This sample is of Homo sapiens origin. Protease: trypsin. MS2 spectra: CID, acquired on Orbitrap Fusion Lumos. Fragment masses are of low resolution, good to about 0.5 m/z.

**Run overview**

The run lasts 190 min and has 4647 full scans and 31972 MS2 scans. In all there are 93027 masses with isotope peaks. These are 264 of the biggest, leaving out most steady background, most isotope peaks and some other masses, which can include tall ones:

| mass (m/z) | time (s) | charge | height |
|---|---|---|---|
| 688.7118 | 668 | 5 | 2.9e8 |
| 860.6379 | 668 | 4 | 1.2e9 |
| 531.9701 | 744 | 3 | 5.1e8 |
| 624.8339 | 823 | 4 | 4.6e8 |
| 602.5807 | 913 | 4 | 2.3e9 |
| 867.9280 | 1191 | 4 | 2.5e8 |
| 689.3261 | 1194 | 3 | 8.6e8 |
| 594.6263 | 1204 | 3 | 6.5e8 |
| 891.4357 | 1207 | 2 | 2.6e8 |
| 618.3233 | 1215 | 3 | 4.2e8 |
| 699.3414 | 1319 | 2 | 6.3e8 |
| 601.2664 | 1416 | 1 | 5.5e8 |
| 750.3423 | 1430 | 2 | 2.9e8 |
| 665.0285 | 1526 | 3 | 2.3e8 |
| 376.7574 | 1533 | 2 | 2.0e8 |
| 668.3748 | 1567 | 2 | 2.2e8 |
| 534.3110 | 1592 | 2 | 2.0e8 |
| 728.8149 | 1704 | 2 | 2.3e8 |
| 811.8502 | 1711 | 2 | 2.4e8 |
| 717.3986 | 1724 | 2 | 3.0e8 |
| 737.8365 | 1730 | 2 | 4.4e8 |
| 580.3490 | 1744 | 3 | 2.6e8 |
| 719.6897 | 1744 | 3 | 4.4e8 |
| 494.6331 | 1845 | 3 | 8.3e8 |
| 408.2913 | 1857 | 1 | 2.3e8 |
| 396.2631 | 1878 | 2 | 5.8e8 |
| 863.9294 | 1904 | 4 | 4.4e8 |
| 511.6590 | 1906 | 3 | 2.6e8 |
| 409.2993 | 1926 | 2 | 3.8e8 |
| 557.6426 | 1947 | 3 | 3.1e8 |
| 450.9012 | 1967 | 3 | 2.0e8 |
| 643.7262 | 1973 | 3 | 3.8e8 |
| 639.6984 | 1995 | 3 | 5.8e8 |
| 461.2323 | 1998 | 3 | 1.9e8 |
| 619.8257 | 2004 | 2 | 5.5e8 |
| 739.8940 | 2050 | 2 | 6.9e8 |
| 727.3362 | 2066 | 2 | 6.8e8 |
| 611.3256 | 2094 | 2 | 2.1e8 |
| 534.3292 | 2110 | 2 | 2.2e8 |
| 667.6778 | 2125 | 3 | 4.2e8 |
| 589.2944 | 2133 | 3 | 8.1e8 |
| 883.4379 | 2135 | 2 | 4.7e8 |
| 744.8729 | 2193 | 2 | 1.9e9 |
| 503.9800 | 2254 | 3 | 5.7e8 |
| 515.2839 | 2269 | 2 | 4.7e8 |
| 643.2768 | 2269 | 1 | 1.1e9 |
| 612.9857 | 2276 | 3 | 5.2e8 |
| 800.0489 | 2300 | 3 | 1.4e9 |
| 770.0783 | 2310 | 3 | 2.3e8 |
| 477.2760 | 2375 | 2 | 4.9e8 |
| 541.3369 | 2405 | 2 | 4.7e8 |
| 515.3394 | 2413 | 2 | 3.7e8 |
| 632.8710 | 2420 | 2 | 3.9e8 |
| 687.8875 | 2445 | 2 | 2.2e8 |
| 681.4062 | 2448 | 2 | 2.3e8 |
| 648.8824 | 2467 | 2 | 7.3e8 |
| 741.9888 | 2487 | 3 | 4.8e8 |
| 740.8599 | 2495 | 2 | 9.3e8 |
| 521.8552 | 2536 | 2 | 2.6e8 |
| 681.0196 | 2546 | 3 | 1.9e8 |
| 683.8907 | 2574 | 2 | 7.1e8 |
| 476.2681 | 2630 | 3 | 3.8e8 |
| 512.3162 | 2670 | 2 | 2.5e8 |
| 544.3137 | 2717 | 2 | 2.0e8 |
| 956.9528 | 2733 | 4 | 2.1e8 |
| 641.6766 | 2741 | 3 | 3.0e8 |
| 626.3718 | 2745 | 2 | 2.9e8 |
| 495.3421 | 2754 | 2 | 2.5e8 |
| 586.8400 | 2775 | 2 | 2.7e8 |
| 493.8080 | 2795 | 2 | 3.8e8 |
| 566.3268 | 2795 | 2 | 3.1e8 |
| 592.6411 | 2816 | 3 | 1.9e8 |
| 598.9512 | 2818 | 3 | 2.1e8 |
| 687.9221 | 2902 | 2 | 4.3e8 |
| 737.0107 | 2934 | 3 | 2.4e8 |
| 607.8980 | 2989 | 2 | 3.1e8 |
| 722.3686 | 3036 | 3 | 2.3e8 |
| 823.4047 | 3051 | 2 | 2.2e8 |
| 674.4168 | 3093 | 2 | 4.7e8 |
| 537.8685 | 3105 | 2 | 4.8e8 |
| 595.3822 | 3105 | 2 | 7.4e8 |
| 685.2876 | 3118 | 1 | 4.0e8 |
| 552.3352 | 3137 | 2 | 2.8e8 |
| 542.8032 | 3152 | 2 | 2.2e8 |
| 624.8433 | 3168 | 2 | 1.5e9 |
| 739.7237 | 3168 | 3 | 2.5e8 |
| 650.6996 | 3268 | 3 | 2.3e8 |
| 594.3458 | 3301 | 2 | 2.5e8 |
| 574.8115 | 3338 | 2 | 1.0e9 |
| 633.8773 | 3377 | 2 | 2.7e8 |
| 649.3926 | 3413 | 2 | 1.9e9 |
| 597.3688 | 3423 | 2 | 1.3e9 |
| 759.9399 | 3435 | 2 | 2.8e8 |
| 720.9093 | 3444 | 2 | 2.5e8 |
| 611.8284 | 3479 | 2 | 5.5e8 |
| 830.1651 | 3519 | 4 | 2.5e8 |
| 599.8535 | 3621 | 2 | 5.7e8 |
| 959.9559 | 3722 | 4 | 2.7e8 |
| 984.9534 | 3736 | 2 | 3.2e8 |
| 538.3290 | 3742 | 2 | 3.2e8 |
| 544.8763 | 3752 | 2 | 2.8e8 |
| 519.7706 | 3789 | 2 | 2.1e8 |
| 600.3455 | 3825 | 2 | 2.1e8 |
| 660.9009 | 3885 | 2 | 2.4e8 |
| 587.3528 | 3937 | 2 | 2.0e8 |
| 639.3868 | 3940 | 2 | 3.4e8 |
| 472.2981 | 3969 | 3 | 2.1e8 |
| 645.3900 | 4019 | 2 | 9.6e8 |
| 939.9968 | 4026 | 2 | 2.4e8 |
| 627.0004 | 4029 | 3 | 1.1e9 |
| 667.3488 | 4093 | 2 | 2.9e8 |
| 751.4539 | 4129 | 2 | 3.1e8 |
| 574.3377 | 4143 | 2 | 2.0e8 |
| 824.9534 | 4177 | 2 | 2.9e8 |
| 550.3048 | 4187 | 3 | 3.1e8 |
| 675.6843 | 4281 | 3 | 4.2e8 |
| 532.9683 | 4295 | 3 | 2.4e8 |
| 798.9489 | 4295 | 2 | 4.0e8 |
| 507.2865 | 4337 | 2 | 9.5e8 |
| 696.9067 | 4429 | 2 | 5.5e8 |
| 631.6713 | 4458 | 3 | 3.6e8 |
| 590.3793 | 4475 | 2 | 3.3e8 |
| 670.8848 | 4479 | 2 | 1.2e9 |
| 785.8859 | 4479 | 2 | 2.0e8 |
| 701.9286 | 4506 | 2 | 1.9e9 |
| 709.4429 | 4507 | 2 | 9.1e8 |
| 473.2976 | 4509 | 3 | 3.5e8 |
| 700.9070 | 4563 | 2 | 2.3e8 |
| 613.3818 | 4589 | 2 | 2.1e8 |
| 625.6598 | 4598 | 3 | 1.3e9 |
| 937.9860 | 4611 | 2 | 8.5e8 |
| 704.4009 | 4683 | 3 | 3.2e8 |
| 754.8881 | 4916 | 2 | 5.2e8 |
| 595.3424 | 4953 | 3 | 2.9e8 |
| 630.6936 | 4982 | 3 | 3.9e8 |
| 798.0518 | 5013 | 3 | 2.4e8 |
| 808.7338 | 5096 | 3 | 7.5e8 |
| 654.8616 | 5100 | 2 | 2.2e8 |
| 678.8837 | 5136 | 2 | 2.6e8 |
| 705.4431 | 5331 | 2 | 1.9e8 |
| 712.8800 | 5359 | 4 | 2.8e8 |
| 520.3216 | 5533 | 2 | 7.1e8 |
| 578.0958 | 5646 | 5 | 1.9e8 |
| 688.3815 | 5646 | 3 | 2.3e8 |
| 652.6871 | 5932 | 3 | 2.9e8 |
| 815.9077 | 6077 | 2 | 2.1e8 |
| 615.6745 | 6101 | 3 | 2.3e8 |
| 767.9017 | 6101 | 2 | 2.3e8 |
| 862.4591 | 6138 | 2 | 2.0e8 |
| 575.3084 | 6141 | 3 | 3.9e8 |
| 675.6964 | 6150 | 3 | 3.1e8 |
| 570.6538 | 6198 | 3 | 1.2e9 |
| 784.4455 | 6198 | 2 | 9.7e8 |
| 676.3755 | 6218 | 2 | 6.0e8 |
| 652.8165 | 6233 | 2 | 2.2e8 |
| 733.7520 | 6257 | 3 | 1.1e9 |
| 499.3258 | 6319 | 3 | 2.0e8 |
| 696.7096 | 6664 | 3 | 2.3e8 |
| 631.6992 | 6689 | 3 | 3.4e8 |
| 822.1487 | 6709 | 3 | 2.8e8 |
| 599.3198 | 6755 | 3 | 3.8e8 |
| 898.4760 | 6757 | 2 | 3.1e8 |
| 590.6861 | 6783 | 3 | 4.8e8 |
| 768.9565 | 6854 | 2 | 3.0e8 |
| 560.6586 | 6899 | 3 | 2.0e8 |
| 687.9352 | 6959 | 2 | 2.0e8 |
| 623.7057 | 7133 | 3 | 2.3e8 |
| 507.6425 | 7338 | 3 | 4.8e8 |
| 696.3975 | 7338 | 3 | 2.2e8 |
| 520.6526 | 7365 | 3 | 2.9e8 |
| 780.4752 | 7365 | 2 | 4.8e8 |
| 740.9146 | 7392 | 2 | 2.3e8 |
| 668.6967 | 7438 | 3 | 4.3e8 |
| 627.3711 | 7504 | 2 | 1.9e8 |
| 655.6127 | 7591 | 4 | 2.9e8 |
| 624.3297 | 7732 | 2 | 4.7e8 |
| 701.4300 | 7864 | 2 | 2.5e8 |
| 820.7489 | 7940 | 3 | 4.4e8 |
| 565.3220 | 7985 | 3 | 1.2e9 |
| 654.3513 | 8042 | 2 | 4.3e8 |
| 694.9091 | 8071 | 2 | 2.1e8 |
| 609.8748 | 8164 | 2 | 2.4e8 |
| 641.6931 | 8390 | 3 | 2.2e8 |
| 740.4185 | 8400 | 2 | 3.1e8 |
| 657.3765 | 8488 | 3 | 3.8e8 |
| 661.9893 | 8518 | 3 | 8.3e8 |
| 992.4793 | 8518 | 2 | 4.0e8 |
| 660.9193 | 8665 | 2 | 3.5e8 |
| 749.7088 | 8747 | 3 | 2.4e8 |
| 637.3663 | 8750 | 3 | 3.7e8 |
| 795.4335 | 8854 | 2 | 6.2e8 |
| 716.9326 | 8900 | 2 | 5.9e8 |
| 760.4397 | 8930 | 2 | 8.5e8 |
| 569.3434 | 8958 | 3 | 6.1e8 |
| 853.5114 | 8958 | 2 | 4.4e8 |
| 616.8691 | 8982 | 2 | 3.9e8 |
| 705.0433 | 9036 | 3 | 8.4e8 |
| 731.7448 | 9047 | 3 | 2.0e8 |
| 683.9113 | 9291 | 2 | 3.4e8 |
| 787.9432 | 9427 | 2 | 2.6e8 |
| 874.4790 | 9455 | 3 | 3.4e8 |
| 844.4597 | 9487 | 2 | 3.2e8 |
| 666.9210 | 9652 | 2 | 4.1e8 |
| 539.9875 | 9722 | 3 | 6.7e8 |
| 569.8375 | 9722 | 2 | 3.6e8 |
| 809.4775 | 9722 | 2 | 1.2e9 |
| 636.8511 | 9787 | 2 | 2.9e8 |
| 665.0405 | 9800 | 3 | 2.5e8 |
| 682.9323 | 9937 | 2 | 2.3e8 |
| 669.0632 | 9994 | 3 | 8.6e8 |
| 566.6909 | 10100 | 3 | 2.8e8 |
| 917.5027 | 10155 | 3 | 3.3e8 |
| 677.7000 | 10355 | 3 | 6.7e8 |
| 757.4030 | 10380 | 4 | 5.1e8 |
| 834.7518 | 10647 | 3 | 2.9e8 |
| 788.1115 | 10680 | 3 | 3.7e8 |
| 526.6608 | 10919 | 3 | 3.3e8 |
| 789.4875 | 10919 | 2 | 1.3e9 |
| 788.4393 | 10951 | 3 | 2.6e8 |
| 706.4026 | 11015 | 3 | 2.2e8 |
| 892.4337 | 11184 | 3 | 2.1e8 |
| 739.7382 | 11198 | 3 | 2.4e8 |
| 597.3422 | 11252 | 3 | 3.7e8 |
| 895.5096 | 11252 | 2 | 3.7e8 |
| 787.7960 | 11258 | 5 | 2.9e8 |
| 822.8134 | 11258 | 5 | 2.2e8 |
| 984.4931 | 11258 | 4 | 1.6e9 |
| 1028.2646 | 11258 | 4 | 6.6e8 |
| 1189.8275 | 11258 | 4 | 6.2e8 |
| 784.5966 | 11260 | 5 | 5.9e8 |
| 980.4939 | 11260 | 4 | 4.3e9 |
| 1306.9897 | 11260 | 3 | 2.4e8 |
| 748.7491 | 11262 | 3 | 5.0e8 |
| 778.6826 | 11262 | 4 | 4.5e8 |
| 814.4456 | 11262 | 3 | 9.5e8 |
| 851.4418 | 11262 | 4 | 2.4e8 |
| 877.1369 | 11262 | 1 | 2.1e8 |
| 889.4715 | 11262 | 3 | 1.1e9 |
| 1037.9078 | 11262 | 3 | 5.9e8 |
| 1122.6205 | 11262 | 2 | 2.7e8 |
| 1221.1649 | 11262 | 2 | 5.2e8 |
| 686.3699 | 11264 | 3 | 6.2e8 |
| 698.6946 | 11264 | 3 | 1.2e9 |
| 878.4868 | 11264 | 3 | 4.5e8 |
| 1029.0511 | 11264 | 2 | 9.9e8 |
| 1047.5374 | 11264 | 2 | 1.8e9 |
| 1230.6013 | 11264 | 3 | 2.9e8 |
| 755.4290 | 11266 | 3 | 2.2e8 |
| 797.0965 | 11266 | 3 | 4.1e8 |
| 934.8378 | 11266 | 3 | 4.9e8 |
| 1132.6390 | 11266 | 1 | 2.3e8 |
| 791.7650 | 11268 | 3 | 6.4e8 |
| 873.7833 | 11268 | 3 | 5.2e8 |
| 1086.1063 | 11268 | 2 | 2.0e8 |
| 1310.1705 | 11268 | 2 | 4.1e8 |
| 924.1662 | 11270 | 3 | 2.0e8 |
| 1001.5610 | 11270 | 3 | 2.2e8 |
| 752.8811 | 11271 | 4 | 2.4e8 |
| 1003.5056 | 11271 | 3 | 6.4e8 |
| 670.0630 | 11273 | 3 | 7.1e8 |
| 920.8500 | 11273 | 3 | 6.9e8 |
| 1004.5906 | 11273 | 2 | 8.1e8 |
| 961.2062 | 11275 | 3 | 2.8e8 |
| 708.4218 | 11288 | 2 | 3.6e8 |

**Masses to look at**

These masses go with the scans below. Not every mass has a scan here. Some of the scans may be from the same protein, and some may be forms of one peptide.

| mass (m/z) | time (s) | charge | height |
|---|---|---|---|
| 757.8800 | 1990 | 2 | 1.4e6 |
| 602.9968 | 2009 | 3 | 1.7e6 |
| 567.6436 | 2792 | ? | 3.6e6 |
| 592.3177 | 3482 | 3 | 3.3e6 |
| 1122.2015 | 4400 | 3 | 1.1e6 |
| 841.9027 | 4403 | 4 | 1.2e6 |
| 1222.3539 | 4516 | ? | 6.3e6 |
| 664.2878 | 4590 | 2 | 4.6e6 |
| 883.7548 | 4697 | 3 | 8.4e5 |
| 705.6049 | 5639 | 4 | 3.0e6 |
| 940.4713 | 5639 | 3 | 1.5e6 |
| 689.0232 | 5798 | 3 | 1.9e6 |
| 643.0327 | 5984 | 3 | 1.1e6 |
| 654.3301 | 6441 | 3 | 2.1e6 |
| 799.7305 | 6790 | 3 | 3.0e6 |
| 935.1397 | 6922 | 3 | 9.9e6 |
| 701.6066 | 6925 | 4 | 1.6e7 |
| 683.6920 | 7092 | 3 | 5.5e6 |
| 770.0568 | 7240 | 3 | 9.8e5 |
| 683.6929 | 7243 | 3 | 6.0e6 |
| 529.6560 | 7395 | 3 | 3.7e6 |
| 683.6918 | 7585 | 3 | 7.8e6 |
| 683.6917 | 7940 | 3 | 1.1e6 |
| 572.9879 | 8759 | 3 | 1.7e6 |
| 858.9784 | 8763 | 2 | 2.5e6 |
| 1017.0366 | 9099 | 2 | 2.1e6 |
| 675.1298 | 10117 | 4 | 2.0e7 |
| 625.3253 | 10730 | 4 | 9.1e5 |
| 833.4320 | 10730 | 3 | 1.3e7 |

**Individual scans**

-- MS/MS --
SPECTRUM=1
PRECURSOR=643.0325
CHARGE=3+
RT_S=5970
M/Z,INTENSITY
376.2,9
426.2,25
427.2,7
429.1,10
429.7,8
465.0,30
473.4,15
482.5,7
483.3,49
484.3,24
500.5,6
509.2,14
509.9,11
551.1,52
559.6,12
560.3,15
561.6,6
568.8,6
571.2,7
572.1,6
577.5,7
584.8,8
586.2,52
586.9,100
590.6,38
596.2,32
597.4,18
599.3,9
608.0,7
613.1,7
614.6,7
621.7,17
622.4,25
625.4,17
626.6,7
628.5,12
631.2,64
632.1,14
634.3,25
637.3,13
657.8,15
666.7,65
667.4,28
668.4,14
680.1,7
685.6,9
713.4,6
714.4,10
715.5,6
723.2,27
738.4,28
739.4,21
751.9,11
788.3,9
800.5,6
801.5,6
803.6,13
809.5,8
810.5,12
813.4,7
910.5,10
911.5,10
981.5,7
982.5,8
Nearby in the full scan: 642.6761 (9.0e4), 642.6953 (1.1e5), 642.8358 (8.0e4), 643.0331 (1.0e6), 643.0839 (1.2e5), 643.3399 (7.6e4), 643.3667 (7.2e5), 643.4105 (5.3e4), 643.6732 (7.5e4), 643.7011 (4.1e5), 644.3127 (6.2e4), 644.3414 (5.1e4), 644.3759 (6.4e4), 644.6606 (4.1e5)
Fragment assignments: none made
Ranked matches: unassigned

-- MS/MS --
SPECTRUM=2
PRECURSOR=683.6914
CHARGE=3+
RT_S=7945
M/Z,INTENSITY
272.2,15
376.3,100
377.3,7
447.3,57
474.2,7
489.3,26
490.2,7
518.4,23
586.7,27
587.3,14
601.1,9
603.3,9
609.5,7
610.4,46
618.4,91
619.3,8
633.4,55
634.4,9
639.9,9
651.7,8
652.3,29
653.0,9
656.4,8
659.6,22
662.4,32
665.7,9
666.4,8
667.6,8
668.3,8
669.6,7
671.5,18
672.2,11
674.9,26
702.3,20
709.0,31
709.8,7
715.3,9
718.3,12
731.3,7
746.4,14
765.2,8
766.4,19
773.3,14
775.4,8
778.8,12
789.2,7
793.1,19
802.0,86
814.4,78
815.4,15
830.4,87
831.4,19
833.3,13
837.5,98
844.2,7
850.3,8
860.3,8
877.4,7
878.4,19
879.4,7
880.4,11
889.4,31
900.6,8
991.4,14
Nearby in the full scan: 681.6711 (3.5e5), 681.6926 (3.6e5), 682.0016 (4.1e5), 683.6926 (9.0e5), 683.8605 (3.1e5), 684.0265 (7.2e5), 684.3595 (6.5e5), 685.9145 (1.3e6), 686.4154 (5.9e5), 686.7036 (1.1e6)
Fragment assignments:
y1+	376.3
y1+ isotope	377.3
y2+	447.3
y3+	518.4
b9++	586.7
y9-H2O++	609.5
y9++	618.4
y4+	633.4
y4+ isotope	634.4
b10++	652.3
y10++	668.3
b11++	709.0
b5+	715.3
y5+	746.4
b12++	766.4
b13++	802.0
b6+	814.4
b6+ isotope	815.4
b14++	837.5
y6+	877.4
Ranked matches:
1) (+229.16)-AMDPAVPNM(+15.99)MIDAAK(+229.16) | 0.70
2) (+229.16)-AM(+15.99)DPAVPNMMIDAAK(+229.16) | 0.25
The fragments leave the site open.

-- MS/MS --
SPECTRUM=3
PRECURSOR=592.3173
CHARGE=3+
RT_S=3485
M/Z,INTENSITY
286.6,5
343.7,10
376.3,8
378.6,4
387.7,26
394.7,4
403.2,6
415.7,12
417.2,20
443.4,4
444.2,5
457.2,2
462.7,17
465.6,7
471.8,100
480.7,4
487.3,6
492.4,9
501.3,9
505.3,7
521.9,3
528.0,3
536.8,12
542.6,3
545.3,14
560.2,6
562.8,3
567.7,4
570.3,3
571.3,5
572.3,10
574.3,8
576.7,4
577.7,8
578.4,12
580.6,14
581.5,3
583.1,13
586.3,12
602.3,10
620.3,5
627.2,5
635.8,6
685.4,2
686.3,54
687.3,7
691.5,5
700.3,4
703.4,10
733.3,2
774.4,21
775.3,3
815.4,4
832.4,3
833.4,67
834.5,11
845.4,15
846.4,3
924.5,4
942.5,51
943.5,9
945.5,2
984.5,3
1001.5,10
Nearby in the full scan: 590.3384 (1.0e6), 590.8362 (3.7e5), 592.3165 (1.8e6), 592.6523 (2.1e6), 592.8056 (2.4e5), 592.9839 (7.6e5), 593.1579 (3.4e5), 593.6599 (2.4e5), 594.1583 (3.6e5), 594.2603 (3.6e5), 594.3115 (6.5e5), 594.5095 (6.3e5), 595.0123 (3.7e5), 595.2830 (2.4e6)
Fragment assignments:
y1+	376.3
y5++	387.7
b5++	417.2
b2+	444.2
y7-H2O++	462.7
y7++	471.8
y2-H2O+	487.3
b7-H2O++	492.4
b7++	501.3
y2+	505.3
y8++	545.3
b3+	572.3
b9++	578.4
p-H2O+++	586.3
y9++ or y3-H2O+	602.3
y3+	620.3
b10++	635.8
y4-H2O+	685.4
b4+	686.3
b4+ isotope	687.3
b11++	700.3
y4+	703.4
y5+	774.4
y5+ isotope	775.3
b5-H2O+	815.4
b5+	833.4
b5+ isotope	834.5
y6+	845.4
y6+ isotope	846.4
y7-H2O+	924.5
y7+	942.5
y7+ isotope	943.5
b7+	1001.5
Ranked matches:
1) (+229.16)-DVQNFPAAT(-18.01)DEK(+229.16) | 0.85

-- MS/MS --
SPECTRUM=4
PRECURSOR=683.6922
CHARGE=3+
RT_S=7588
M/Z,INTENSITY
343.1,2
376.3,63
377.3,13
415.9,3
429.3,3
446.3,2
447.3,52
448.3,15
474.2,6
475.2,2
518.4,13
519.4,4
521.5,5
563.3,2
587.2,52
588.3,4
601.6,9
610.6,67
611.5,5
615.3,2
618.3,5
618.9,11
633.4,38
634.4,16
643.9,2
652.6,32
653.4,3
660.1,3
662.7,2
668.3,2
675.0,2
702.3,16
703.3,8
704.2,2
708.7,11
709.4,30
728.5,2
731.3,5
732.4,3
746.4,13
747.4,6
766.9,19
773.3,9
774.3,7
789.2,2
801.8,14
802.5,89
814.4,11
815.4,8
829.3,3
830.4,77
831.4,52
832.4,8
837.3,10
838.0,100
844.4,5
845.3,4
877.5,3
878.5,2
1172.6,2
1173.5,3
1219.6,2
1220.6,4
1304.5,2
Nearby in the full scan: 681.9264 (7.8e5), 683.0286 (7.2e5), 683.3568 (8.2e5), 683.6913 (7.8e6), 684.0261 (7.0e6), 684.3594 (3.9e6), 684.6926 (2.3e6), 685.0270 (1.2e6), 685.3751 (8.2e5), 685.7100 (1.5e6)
Fragment assignments:
y1+	376.3
y1+ isotope	377.3
y2-H2O+	429.3
y2+	447.3
y3+	518.4
y3+ isotope	519.4
b8++	521.5
b3+	563.3
b9++	587.2
y9++	610.6
y4-H2O+	615.3
y4+	633.4
y4+ isotope	634.4
b10++	652.6
b11++	708.7
y5-H2O+	728.5
b5+	731.3
b5+ isotope	732.4
y5+	746.4
y5+ isotope	747.4
y13++ or b13++	801.8
b6+	830.4
b6+ isotope	831.4
b14++	837.3
y6+	877.5
y6+ isotope	878.5
b9+	1172.6
y9+	1219.6
Ranked matches:
1) (+229.16)-AM(+15.99)DPAVPNMMIDAAK(+229.16) | 0.99

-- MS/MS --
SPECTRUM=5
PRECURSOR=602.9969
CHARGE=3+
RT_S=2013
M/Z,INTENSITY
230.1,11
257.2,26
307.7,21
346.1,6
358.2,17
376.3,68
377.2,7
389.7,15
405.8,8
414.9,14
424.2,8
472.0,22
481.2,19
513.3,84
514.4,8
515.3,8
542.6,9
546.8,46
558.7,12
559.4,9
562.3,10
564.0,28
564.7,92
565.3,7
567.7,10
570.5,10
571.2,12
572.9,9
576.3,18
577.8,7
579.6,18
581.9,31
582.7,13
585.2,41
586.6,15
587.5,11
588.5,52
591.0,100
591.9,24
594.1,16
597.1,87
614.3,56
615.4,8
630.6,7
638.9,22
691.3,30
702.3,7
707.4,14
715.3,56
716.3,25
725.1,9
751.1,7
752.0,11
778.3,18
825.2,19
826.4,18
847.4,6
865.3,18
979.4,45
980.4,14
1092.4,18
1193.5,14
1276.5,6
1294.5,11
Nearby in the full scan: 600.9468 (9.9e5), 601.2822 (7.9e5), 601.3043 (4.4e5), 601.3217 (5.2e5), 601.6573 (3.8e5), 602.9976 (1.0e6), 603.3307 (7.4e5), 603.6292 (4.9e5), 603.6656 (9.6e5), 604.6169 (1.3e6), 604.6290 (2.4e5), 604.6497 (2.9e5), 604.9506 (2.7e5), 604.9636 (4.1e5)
Fragment assignments:
y2++	257.2
y3++	307.7
b4++	346.1
y1-H2O+ or y4++	358.2
y1+	376.3
y1+ isotope	377.2
b5++	389.7
y5++	414.9
b6-H2O++	424.2
y6++	472.0
b7-H2O++	481.2
y2+	513.3
y2+ isotope	514.4
b8++	546.8
y8++	558.7
b3+	562.3
b9-H2O++	588.5
y3+	614.3
y3+ isotope	615.4
b10-H2O++	638.9
b4+	691.3
b11-H2O++	707.4
y4+	715.3
b5+	778.3
b6-H2O+	847.4
b6+	865.3
b7+	979.4
b7+ isotope	980.4
b8+	1092.4
b9+	1193.5
b10-H2O+	1276.5
b10+	1294.5
Ranked matches:
1) (+229.16)-AFNESSNLTTHK(+229.16) | 0.99

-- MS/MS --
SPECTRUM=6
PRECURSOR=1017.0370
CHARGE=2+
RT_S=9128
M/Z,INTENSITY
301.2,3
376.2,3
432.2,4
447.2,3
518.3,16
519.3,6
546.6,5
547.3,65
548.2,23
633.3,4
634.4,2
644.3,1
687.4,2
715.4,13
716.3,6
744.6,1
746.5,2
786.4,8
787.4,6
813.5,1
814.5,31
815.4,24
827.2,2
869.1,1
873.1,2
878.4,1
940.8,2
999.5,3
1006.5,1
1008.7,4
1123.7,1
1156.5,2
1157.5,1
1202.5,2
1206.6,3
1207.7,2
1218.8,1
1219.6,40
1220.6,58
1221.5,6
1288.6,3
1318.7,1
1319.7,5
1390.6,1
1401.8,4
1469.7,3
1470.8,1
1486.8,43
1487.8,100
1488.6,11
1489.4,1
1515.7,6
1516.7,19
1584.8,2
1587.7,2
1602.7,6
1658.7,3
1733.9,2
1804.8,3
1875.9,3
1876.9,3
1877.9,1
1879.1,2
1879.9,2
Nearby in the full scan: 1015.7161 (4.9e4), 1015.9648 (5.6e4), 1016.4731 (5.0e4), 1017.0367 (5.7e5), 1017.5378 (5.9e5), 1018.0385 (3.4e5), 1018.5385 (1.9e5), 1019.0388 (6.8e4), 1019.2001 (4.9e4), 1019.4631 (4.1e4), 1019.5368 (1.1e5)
Compared with scan 4, the neutral mass is about 16.00 Da lighter. Recurring here: that scan's y1+, y2+, y3+, y4+, y5+ and y9+. Moved by the same mass: scan 4's b3+ to 547.3, b5+ to 715.4, b6+ to 814.5, b9+ to 1156.5.
Fragment assignments:
b1+	301.2
y1+	376.2
b2+	432.2
y2+	447.2
y3+	518.3
b3+	547.3
b3+ isotope	548.2
y4+	633.3
y4+ isotope	634.4
b4+	644.3
a5+	687.4
b5+	715.4
b5+ isotope	716.3
y5+	746.5
a6+	786.4
b6+	814.5
b9+	1156.5
b9+ isotope	1157.5
y9+	1219.6
y12-NH3+	1469.7
y12-NH3+ isotope	1470.8
y12+	1486.8
a12+	1487.8
b12+	1515.7
Ranked matches:
1) (+229.16)-AMDPAVPNMMIDAAK(+229.16) | 0.99

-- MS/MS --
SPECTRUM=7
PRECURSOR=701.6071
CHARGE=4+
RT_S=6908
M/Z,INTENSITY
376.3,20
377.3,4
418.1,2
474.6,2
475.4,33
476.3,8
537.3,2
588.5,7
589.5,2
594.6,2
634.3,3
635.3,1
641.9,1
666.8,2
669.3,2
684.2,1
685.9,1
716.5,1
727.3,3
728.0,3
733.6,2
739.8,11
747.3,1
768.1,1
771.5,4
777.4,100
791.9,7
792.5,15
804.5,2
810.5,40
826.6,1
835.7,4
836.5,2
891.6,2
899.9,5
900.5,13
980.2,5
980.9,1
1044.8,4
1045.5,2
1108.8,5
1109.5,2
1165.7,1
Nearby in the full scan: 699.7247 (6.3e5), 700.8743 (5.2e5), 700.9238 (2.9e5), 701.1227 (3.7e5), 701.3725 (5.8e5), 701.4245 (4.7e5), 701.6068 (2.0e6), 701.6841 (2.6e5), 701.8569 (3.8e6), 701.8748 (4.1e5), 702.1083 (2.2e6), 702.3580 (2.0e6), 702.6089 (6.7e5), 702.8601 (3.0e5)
Fragment assignments:
y1+	376.3
y1+ isotope	377.3
y2+	475.4
y2+ isotope	476.3
y3+	588.5
y3+ isotope	589.5
b12++	727.3
b13++	791.9
b14++	835.7
b15++	899.9
b16++	980.2
b17++	1044.8
b18++	1108.8
Ranked matches:
1) (+229.16)-ELAEAMAAQHTAESEC(+57.02)EQLVK(+229.16) | 0.90

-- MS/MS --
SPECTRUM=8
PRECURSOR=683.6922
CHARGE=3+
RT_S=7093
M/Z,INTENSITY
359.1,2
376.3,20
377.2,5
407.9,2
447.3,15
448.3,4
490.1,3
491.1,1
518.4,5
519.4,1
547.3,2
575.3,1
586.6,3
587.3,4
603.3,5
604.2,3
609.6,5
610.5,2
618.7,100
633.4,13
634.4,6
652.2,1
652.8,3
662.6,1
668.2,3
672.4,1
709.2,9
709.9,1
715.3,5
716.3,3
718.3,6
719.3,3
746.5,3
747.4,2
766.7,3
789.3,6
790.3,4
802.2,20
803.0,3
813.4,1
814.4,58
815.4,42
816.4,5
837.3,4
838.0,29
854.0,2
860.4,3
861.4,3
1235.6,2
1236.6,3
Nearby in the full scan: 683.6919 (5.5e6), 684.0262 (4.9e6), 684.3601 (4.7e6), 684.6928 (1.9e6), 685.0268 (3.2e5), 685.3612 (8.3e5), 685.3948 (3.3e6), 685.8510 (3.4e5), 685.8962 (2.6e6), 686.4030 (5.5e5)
The same precursor as scan 4, but 8 min earlier. A modification may sit on another residue here, which would move the fragments between the two sites. Shared peaks include that scan's b11++, y1+, y2+, y3+, y4+ and y5+.
Fragment assignments:
y1+	376.3
y1+ isotope	377.2
y2+	447.3
y2+ isotope	448.3
y3+	518.4
b3+	547.3
y9++	618.7
y4+	633.4
y4+ isotope	634.4
b11++	709.2
b5+	715.3
b5+ isotope	716.3
y5+	746.5
b13++	802.2
b6+	814.4
y9+	1235.6
Ranked matches:
1) (+229.16)-AMDPAVPNM(+15.99)MIDAAK(+229.16) | 0.85
2) (+229.16)-AMDPAVPNMM(+15.99)IDAAK(+229.16) | 0.15
The fragments leave the site open.

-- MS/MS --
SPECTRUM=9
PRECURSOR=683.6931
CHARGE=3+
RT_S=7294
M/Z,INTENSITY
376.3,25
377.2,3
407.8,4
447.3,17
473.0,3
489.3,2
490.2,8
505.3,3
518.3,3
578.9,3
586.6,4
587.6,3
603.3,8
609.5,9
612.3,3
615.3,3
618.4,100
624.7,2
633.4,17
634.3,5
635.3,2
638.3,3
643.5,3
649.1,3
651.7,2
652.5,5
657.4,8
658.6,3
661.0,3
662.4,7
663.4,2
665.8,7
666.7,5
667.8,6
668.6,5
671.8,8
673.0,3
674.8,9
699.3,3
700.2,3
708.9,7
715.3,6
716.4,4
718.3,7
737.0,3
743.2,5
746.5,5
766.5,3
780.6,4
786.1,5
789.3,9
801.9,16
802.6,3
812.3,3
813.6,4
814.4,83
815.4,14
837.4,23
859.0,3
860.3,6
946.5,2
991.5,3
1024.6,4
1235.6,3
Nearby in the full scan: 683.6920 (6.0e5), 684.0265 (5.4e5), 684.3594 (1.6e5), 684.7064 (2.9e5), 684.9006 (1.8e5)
The same precursor as scan 4, but 5 min earlier. A modification may sit on another residue here, which would move the fragments between the two sites. Recurring here: scan 4's b11++, b14++, y1+, y2+, y3+, y4+ and y5+.
Fragment assignments:
y1+	376.3
y1+ isotope	377.2
y2+	447.3
y3+	518.3
y9-H2O++	609.5
y4-H2O+	615.3
y9++	618.4
y4+	633.4
y4+ isotope	634.3
b11++	708.9
b5+	715.3
y5+	746.5
b13++	801.9
b6+	814.4
b6+ isotope	815.4
b14++	837.4
y7+	1024.6
y9+	1235.6
Ranked matches:
1) (+229.16)-AMDPAVPNM(+15.99)MIDAAK(+229.16) | 0.60
2) (+229.16)-AMDPAVPNMM(+15.99)IDAAK(+229.16) | 0.40
The fragments leave the site open.

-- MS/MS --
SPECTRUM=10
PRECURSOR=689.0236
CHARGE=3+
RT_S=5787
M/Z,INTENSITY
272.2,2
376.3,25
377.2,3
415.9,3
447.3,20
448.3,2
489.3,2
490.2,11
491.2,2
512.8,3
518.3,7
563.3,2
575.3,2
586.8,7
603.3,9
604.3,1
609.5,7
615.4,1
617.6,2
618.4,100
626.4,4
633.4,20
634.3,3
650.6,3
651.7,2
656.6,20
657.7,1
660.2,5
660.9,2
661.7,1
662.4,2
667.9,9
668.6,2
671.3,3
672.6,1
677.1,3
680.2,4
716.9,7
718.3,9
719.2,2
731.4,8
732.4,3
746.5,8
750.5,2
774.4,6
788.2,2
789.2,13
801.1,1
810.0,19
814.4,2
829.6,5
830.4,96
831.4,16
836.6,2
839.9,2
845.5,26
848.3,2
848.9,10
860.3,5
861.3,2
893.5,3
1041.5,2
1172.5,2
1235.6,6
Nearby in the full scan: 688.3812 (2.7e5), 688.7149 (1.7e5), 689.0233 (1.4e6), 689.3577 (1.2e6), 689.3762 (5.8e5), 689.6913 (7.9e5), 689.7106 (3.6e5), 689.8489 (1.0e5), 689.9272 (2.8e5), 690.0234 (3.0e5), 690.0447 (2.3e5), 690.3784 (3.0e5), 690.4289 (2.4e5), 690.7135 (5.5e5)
Relative to scan 4, the neutral mass is about 15.99 Da heavier. Shared peaks include scan 4's b6+, b9+, b9++, y1+, y2+, y3+, y4+ and y5+. Moved by the same mass, divided by the ion's charge: scan 4's b11++ to 716.9, b14++ to 845.5, y6+ to 893.5, y9+ to 1235.6, y9++ to 618.4.
Fragment assignments:
y1+	376.3
y1+ isotope	377.2
y2+	447.3
y3+	518.3
b3+	563.3
b9++	586.8
y9++	618.4
y4+	633.4
y4+ isotope	634.3
y10++	667.9
b11++	716.9
b5+	731.4
b5+ isotope	732.4
y5+	746.5
b12++	774.4
b6+	830.4
b6+ isotope	831.4
b14-H2O++	836.6
b14++	845.5
y6+	893.5
b8+	1041.5
b9+	1172.5
y9+	1235.6
Ranked matches:
1) (+229.16)-AM(+15.99)DPAVPNMM(+15.99)IDAAK(+229.16) | 0.98

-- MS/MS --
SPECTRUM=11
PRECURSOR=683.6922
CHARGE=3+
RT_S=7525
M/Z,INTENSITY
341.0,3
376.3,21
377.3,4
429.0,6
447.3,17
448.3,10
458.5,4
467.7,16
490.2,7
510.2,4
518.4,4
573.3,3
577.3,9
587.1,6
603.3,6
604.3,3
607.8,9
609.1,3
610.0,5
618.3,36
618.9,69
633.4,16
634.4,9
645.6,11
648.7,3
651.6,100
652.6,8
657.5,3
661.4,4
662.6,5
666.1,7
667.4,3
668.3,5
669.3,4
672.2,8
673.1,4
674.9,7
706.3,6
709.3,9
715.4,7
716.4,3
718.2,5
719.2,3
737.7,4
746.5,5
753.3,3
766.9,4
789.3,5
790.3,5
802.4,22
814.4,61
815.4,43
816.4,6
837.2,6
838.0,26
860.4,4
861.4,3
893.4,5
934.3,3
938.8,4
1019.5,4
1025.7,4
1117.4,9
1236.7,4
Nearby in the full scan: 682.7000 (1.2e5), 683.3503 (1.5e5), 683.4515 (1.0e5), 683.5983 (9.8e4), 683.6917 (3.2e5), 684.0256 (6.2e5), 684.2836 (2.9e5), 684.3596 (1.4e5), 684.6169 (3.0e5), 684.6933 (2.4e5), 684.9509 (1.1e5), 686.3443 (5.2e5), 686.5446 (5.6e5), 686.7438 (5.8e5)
The same precursor as scan 4. A modification may sit on another residue here, which would move the fragments between the two sites. The peaks in common include that scan's y1+, y2+, y3+, y4+ and y5+.
Fragment assignments:
y1+	376.3
y1+ isotope	377.3
y2+	447.3
y3+	518.4
y9++	618.3
y4+	633.4
b11++	709.3
b5+	715.4
b5+ isotope	716.4
y5+	746.5
b6+	814.4
b8+	1025.7
Ranked matches:
1) (+229.16)-AMDPAVPNMM(+15.99)IDAAK(+229.16) | 0.60
2) (+229.16)-AMDPAVPNM(+15.99)MIDAAK(+229.16) | 0.40
The fragments leave the site open.

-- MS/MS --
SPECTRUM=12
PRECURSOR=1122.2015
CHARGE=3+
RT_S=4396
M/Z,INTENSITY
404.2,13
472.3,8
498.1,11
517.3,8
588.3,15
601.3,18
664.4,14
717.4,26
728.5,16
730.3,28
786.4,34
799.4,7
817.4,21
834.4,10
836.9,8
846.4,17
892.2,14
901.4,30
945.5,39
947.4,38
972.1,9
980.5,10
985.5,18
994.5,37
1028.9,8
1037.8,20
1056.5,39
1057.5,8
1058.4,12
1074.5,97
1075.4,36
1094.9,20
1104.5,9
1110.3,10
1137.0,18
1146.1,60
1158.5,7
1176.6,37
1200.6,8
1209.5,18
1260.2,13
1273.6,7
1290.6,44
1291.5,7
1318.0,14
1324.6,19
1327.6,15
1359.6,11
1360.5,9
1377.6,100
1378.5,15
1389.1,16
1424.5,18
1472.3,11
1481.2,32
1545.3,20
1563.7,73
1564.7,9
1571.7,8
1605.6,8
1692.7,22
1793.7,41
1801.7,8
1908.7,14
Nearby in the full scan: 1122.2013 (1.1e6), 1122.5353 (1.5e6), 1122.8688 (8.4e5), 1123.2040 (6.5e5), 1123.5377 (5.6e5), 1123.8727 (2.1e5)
Fragment assignments:
y3+	404.2
y4+	517.3
y5+	588.3
b10++	664.4
y6+	717.4
b12++	786.4
b13++	836.9
y7+	846.4
b14++	901.4
b6+	945.5
y8+	947.4
b15-H2O++	985.5
b15++	994.5
b16-H2O++	1028.9
b16++	1037.8
b7-H2O+	1056.5
y9-NH3+	1058.4
b7+	1074.5
y9+	1075.4
b17++	1094.9
y20++	1146.1
y10-H2O+	1158.5
y10+	1176.6
b19++	1209.5
b20++	1260.2
y11-NH3+	1273.6
y11+	1290.6
y11+ isotope	1291.5
b21++	1324.6
b10+	1327.6
y12-H2O+	1359.6
y12-H2O+ isotope	1360.5
y12+	1377.6
y12+ isotope	1378.5
b22++ or y22++	1389.1
b23++	1424.5
b24-H2O++	1472.3
b24++	1481.2
b25++	1545.3
y13+	1563.7
y13+ isotope	1564.7
b12+	1571.7
y14+	1692.7
y15+	1793.7
b14+	1801.7
y16+	1908.7
Ranked matches:
1) EIEESK(+229.16)EPGVEDTEWSNTQTEEAIQTR | 0.99

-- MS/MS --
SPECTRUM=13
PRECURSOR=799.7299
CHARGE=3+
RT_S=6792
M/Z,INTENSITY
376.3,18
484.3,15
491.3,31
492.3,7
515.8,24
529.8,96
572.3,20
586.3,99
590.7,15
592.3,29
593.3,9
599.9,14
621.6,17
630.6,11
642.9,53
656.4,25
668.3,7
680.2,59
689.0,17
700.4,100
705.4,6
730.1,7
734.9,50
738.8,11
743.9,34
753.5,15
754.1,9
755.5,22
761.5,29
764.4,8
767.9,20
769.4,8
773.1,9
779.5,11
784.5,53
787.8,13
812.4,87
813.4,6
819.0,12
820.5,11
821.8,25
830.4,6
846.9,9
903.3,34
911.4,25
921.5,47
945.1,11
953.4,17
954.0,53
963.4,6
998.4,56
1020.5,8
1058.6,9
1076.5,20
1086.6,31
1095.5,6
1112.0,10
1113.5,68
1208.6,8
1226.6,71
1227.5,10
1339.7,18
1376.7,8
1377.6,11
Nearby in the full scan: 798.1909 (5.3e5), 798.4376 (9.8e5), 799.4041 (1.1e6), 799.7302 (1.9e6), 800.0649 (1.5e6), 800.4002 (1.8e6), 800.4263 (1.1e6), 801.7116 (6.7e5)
Fragment assignments:
b7++	529.8
b8++	586.3
b9++	642.9
y5+	668.3
b10++	700.4
y13-H2O++	730.1
b11-H2O++	734.9
y13++	738.8
b11++	743.9
y6+	755.5
b5+	761.5
b12-H2O++	784.5
y7+	812.4
y7+ isotope	813.4
y14++	819.0
b13++	821.8
y8+	911.4
b6+	921.5
y9+	998.4
b7+	1058.6
b17++	1076.5
y10-H2O+	1095.5
b18++	1112.0
y10+	1113.5
y11-H2O+	1208.6
y11+	1226.6
y11+ isotope	1227.5
y12+	1339.7
Ranked matches:
1) (+229.16)-SLTTEC(+57.02)HLLDSVGSC(+57.02)YVAR | 0.99

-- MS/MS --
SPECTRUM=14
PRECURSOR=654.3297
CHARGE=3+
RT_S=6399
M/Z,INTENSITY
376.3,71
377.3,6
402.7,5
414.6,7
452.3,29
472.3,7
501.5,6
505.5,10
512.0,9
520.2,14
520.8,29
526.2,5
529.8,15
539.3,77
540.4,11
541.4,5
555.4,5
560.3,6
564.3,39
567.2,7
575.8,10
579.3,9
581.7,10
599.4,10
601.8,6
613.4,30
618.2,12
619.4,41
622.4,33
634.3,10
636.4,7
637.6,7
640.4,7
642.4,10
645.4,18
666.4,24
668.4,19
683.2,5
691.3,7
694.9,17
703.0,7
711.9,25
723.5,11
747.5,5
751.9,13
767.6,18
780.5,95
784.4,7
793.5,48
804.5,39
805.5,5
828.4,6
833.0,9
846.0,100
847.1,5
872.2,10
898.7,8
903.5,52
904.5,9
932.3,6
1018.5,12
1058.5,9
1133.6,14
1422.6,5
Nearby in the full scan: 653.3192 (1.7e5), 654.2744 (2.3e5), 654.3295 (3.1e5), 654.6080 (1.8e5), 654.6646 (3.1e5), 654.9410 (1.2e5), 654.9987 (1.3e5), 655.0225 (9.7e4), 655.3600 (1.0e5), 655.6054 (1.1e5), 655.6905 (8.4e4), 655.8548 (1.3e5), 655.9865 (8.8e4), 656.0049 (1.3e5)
Fragment assignments:
y1+	376.3
y1+ isotope	377.3
b5++	402.7
y4++	414.6
b6++	452.3
y5++	472.3
y6-H2O++	520.8
y6++	529.8
y2+	539.3
y2+ isotope	540.4
y7++	579.3
b3+	634.3
y3+	668.4
b4+	691.3
b10-H2O++	703.0
b10++	711.9
b11-H2O++	784.4
b11++	793.5
b5+	804.5
b5+ isotope	805.5
y4+	828.4
b6+	903.5
b6+ isotope	904.5
b7+	1018.5
y6+	1058.5
b8+	1133.6
b10+	1422.6
Ranked matches:
1) (+229.16)-QFEGLVDDC(+57.02)EYK(+229.16) | 0.99

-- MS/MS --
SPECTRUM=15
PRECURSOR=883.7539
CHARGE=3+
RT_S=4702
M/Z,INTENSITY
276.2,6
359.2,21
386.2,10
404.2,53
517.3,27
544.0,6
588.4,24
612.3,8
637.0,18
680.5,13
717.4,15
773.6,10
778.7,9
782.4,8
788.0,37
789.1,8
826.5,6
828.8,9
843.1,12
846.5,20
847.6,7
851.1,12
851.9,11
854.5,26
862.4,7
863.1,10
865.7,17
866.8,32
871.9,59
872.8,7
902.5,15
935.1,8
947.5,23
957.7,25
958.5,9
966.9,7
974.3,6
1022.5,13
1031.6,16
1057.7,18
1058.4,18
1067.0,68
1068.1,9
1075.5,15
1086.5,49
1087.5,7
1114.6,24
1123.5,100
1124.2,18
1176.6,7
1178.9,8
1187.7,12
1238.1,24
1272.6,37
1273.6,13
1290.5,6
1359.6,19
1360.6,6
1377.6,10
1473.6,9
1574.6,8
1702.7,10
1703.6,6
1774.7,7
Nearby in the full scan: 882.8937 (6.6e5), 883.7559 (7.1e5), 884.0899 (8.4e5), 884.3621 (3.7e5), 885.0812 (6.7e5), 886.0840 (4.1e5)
Compared with scan 12, this peptide measures about 715.34 Da lighter. Recurring here: scan 12's y5+, y6+, y7+, y8+, y9+, y10+, y11+ and y12+. Shifted by that mass, divided by the ion's charge: that scan's b7+ to 359.2 (b1+ here), b10+ to 612.3 (b4+ here), b14+ to 1086.5 (b8+ here), b20++ to 902.5 (b14++ here), b21++ to 966.9 (b15++ here).
Fragment assignments:
y2+	276.2
b1+	359.2
y3-H2O+	386.2
y3+	404.2
y4+	517.3
y5+	588.4
b4+	612.3
y11-H2O++ or b9++	637.0
b10++ or y12-H2O++	680.5
y6+	717.4
y13-H2O++	773.6
y13++	782.4
b12++	788.0
b13-H2O++	843.1
y7+	846.5
y7+ isotope	847.6
b14++	902.5
y8+	947.5
b15++	966.9
b16-H2O++	1022.5
b16++	1031.6
b17++	1067.0
y9+	1075.5
b8+	1086.5
b8+ isotope	1087.5
b18-H2O++	1114.6
b18++	1123.5
y10+	1176.6
b19++	1187.7
b20++	1238.1
b9+	1272.6
b9+ isotope	1273.6
y11+	1290.5
b10+	1359.6
y12+	1377.6
b11+	1473.6
b12+	1574.6
b13+	1702.7
b13+ isotope	1703.6
Ranked matches:
1) (+229.16)-EPGVEDTEWSNTQTEEAIQTR | 0.99

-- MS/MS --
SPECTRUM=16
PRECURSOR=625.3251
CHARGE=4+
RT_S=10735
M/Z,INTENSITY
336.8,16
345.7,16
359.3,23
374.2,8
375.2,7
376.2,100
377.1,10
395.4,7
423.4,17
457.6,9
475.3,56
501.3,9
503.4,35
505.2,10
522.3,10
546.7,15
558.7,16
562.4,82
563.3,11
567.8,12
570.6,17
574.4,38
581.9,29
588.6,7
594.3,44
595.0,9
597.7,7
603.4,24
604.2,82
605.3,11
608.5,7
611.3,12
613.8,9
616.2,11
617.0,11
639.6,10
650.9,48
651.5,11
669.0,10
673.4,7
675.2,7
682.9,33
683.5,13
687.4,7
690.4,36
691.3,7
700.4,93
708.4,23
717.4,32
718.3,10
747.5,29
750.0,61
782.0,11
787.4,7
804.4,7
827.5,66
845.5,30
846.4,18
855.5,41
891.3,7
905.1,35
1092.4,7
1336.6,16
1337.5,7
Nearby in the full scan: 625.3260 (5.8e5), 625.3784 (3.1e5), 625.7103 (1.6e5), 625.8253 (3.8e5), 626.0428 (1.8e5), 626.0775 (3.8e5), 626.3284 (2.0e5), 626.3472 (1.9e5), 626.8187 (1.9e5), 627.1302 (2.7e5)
Fragment assignments:
y3++	345.7
y1-NH3+ or b4++	359.3
y1+	376.2
y1+ isotope	377.1
y4++	395.4
b5++	423.4
b6++	503.4
b2+	505.2
y2+	562.4
y2+ isotope	563.3
b7++	567.8
y7++	581.9
b3+	604.2
b3+ isotope	605.3
b8++	611.3
y8++	639.6
b9++	669.0
y3-NH3+	673.4
y9++	682.9
y3+	690.4
y3+ isotope	691.3
b10-H2O++	708.4
b4+ or b10++	717.4
y10++	747.5
b11++	782.0
y11++	827.5
b5+	845.5
b5+ isotope	846.4
b12++	855.5
y12++	891.3
b13++	905.1
b9+	1336.6
b9+ isotope	1337.5
Ranked matches:
1) (+229.16)-QFVLQC(+57.02)ESDPEFVQWK(+229.16) | 0.99

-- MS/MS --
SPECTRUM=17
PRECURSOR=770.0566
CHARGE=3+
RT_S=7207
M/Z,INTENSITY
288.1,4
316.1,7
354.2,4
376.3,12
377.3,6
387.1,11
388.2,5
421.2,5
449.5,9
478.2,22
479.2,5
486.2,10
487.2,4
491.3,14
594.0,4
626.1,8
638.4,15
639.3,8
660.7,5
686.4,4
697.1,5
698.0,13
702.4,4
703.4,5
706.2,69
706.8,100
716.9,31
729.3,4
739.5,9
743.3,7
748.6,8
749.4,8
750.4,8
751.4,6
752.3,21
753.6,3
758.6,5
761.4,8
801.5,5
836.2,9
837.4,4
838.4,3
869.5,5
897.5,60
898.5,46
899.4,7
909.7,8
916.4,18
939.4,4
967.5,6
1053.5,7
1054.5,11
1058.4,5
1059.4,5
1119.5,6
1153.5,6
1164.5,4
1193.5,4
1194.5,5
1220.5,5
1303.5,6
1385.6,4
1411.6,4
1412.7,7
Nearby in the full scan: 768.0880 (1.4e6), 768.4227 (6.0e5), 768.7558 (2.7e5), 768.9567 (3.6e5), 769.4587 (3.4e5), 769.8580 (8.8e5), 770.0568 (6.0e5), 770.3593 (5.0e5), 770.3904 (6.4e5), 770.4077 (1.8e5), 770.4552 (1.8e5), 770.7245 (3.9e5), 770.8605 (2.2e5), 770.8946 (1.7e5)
Fragment assignments:
y1+	376.3
b6++ or y5++	449.5
b2+	478.2
b2+ isotope	479.2
y2+	491.3
y7++	594.0
b9++	626.1
y3+	638.4
y3+ isotope	639.3
y9++ or b10++	706.2
y4-NH3+	750.4
y10-H2O++	761.4
b12++	836.2
a6+	869.5
b6+	897.5
y5+	898.5
y5+ isotope	899.4
b13++	909.7
y13++	916.4
y6+	1058.4
y9+	1411.6
Ranked matches:
1) (+229.16)-FTPPPQPQQC(+57.02)MEFDK(+229.16) | 0.99

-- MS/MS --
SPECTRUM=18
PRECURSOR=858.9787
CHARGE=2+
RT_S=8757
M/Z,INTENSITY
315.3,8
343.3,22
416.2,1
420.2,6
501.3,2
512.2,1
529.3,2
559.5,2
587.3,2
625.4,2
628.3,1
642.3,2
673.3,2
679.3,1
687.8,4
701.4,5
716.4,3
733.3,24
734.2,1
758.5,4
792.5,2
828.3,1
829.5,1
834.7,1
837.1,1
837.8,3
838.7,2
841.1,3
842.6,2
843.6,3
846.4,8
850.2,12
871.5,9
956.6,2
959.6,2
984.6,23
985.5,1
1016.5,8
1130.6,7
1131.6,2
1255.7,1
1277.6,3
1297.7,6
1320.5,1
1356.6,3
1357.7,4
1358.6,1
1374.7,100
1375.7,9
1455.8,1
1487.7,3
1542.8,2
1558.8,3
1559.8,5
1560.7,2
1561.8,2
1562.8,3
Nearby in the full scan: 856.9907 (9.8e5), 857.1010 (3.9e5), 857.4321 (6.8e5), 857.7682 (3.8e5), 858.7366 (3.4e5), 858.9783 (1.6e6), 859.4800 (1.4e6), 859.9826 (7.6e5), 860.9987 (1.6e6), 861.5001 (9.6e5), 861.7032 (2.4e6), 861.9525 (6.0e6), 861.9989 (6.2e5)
Fragment assignments:
b1+	343.3
y4+	420.2
b3+	587.3
a4+	673.3
y13++	687.8
b4+	701.4
y7-NH3+	716.4
y7+	733.3
y7+ isotope	734.2
b5+	758.5
a6+	843.6
y8+	846.4
p-H2O++	850.2
b6+	871.5
y9+	959.6
b7+	984.6
b7+ isotope	985.5
y10+	1016.5
y11+	1130.6
y11+ isotope	1131.6
y12+	1277.6
b10+	1297.7
y13-H2O+	1356.6
y13-NH3+	1357.7
y13-NH3+ isotope	1358.6
y13+	1374.7
y13+ isotope	1375.7
b12+	1455.8
Ranked matches:
1) (+229.16)-LPFNGIIPSESASR | 0.99

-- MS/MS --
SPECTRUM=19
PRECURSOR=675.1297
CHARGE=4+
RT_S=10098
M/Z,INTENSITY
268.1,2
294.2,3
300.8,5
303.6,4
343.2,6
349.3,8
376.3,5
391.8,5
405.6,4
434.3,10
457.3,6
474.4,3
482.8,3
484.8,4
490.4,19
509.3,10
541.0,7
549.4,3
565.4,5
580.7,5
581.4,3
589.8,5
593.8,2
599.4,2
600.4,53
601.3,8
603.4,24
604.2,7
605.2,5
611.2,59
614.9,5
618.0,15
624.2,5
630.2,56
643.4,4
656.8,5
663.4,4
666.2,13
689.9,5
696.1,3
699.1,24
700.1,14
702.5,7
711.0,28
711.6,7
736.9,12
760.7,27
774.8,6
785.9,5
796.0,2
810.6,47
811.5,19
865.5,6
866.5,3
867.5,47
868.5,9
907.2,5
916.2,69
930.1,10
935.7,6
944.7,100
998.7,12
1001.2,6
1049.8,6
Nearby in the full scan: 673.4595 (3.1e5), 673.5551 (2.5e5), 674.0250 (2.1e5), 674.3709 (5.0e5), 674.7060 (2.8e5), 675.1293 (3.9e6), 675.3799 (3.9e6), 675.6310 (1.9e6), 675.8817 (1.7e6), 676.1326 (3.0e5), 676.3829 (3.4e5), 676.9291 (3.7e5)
Fragment assignments:
b1+	343.2
b4++	349.3
y1+	376.3
b6++	434.3
y6++	484.8
y2+	490.4
b9++	589.8
b3+	600.4
b3+ isotope	601.3
y3+	603.4
y3+ isotope	604.2
y13+++	611.2
y8++	618.0
y14+++	630.2
b15+++	666.2
b16+++	699.1
y4+	702.5
y9++	711.0
b17+++	736.9
y10++	760.7
b5+ or y11++	810.6
b13++	865.5
b6+ or y12++	867.5
y13++	916.2
b14++	930.1
y14++	944.7
b15++	998.7
y15++	1001.2
Ranked matches:
1) (+229.16)-LPC(+57.02)PLGPLTVWHEEHVLNK(+229.16) | 0.99

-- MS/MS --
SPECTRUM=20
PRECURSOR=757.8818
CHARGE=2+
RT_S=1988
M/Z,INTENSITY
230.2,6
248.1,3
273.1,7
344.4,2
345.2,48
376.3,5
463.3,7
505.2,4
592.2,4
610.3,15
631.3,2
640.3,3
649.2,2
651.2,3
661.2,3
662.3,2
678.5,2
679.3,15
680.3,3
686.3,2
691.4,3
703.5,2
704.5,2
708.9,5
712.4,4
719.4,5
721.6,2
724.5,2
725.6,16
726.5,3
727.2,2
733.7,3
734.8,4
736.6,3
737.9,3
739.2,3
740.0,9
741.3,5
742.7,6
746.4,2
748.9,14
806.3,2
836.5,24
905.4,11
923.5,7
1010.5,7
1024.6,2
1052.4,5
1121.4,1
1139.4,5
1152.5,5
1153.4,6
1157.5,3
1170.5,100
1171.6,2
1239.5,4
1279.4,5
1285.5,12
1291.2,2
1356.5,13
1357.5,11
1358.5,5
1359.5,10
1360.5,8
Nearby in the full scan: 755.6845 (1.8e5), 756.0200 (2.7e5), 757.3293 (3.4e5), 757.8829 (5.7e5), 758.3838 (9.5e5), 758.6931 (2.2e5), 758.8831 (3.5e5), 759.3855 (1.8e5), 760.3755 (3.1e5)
Fragment assignments:
b1+	345.2
y1+	376.3
y2+	463.3
b2+	505.2
b3+	592.2
y3+	610.3
b4-H2O+	661.2
b4+	679.3
b4+ isotope	680.3
p-H2O++	748.9
y5+	836.5
b6+	905.4
y6+	923.5
y7+	1010.5
b7+	1052.4
b8-H2O+	1121.4
b8+	1139.4
y8-H2O+	1152.5
y8+	1170.5
y8+ isotope	1171.6
Ranked matches:
1) (+229.16)-N(+0.98)C(+57.02)SSPEFSK(+229.16) | 0.99

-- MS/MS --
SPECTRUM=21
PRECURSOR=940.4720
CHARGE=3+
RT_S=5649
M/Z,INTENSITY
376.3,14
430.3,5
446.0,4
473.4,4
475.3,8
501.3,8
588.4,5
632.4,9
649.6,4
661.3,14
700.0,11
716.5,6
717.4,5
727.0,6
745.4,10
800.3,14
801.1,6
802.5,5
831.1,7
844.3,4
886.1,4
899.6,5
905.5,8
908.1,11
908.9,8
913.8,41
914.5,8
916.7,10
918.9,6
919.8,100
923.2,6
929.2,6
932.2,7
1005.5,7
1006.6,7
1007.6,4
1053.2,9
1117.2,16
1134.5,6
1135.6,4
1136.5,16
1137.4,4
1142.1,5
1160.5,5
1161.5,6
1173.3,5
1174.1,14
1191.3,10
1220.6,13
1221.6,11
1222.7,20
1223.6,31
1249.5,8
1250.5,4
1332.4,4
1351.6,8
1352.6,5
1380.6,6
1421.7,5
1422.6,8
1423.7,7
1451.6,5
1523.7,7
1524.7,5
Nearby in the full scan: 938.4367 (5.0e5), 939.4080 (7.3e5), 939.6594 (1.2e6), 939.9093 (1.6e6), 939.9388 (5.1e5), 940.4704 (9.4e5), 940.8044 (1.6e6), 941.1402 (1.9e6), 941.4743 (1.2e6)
Compared with scan 7, the neutral mass is about 15.99 Da heavier. The peaks in common include scan 7's y1+, y2+ and y3+. Shifted by that mass, divided by the ion's charge: that scan's b13++ to 800.3, b15++ to 908.1.
Fragment assignments:
y1+	376.3
y2+	475.3
y3+	588.4
b10++	649.6
b11++	700.0
y4+	716.5
b13++	800.3
b15++	908.1
y6+	1005.5
y7+	1134.5
y7+ isotope	1135.6
b9+	1160.5
b19++	1173.3
b20++	1222.7
y10+	1421.7
Ranked matches:
1) (+229.16)-ELAEAM(+15.99)AAQHTAESEC(+57.02)EQLVK(+229.16) | 0.99

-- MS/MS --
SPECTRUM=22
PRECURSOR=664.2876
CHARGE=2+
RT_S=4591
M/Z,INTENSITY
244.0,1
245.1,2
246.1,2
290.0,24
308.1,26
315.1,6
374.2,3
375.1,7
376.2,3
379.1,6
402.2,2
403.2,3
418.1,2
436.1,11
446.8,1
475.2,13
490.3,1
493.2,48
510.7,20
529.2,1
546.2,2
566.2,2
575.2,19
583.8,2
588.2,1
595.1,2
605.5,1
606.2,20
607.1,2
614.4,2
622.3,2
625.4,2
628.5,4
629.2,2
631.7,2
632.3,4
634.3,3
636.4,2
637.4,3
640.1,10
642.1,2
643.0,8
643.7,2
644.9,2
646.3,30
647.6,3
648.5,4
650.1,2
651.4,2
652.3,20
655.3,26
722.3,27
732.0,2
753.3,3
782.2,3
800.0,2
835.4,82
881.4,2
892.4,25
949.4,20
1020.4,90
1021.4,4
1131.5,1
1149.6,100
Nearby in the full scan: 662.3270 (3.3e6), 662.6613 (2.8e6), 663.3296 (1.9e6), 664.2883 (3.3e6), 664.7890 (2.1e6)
Fragment assignments:
y2-H2O+	290.0
y2+	308.1
y3+	379.1
y4-H2O+	418.1
y4+	436.1
y5-H2O+	475.2
y5+	493.2
b3+	575.2
y6+	606.2
y6+ isotope	607.1
p-H2O++	655.3
b4+	722.3
y7+	753.3
b5+	835.4
b6+	892.4
b7+	949.4
b8+	1020.4
b8+ isotope	1021.4
b9+	1149.6
Ranked matches:
1) (+229.16)-DDDFLGGAEC(+57.02) | 0.99

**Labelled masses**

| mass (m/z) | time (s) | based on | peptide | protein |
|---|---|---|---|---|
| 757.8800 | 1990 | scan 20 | (+229.16)-N(+0.98)C(+57.02)SSPEFSK(+229.16) | CPNE1 |
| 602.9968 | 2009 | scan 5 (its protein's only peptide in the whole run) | (+229.16)-AFNESSNLTTHK(+229.16) | ZNF431 (or a close relative) (rests on one peptide) |
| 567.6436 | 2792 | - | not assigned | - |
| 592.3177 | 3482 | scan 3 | (+229.16)-DVQNFPAAT(-18.01)DEK(+229.16) | DIAPH1 |
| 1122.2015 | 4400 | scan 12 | EIEESK(+229.16)EPGVEDTEWSNTQTEEAIQTR | VRK1 |
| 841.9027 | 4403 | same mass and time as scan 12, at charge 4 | EIEESK(+229.16)EPGVEDTEWSNTQTEEAIQTR | VRK1 |
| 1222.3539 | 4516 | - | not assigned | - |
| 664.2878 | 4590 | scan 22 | (+229.16)-DDDFLGGAEC(+57.02) | CPNE1 |
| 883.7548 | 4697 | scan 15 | (+229.16)-EPGVEDTEWSNTQTEEAIQTR | VRK1 |
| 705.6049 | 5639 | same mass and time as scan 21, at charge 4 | (+229.16)-ELAEAM(+15.99)AAQHTAESEC(+57.02)EQLVK(+229.16) | NUMA1 |
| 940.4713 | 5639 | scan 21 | (+229.16)-ELAEAM(+15.99)AAQHTAESEC(+57.02)EQLVK(+229.16) | NUMA1 |
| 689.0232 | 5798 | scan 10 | (+229.16)-AM(+15.99)DPAVPNMM(+15.99)IDAAK(+229.16) | DIAPH1 |
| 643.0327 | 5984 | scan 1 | not assigned | - |
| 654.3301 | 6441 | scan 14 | (+229.16)-QFEGLVDDC(+57.02)EYK(+229.16) | DLGAP5 |
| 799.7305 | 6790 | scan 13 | (+229.16)-SLTTEC(+57.02)HLLDSVGSC(+57.02)YVAR | a variant or close relative of DLGAP5 |
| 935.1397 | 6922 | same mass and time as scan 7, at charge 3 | (+229.16)-ELAEAMAAQHTAESEC(+57.02)EQLVK(+229.16) | NUMA1 |
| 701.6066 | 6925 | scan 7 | (+229.16)-ELAEAMAAQHTAESEC(+57.02)EQLVK(+229.16) | NUMA1 |
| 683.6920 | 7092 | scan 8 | (+229.16)-AMDPAVPNM(+15.99)MIDAAK(+229.16) (site uncertain) | DIAPH1 |
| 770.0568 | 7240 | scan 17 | (+229.16)-FTPPPQPQQC(+57.02)MEFDK(+229.16) | PTK7 |
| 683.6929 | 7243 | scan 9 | (+229.16)-AMDPAVPNM(+15.99)MIDAAK(+229.16) (site uncertain) | DIAPH1 |
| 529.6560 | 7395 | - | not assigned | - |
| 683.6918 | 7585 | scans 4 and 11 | (+229.16)-AM(+15.99)DPAVPNMMIDAAK(+229.16) | DIAPH1 |
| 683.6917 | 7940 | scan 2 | (+229.16)-AMDPAVPNM(+15.99)MIDAAK(+229.16) (site uncertain) | DIAPH1 |
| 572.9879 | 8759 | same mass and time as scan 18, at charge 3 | (+229.16)-LPFNGIIPSESASR | LIN54 |
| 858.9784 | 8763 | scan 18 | (+229.16)-LPFNGIIPSESASR | LIN54 |
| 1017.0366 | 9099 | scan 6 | (+229.16)-AMDPAVPNMMIDAAK(+229.16) | DIAPH1 |
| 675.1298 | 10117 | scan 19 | (+229.16)-LPC(+57.02)PLGPLTVWHEEHVLNK(+229.16) | DLGAP5 |
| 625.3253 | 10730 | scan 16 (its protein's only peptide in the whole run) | (+229.16)-QFVLQC(+57.02)ESDPEFVQWK(+229.16) | GRK3 (rests on one peptide) |
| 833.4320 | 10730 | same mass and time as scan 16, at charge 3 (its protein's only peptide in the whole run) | (+229.16)-QFVLQC(+57.02)ESDPEFVQWK(+229.16) | GRK3 (rests on one peptide) |

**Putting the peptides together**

- Scans 2, 3, 4, 6, 8, 9, 10 and 11: 2 peptides of Protein diaphanous homolog 1 (DIAPH1, O60610). These scans cover residues 247-261 and 1072-1083 of its 1272 residues.
- Scans 12 and 15: 2 peptides of Serine/threonine-protein kinase VRK1 (VRK1, Q99986). These scans cover residues 361-387 of its 396 residues.
- Scans 13, 14 and 19: 3 peptides of Disks large-associated protein 5 (DLGAP5, Q15398) or of its close relatives.
- Scans 20 and 22: 2 peptides of Copine-1 (CPNE1, Q99829). These scans cover residues 52-60 and 90-99 of its 537 residues.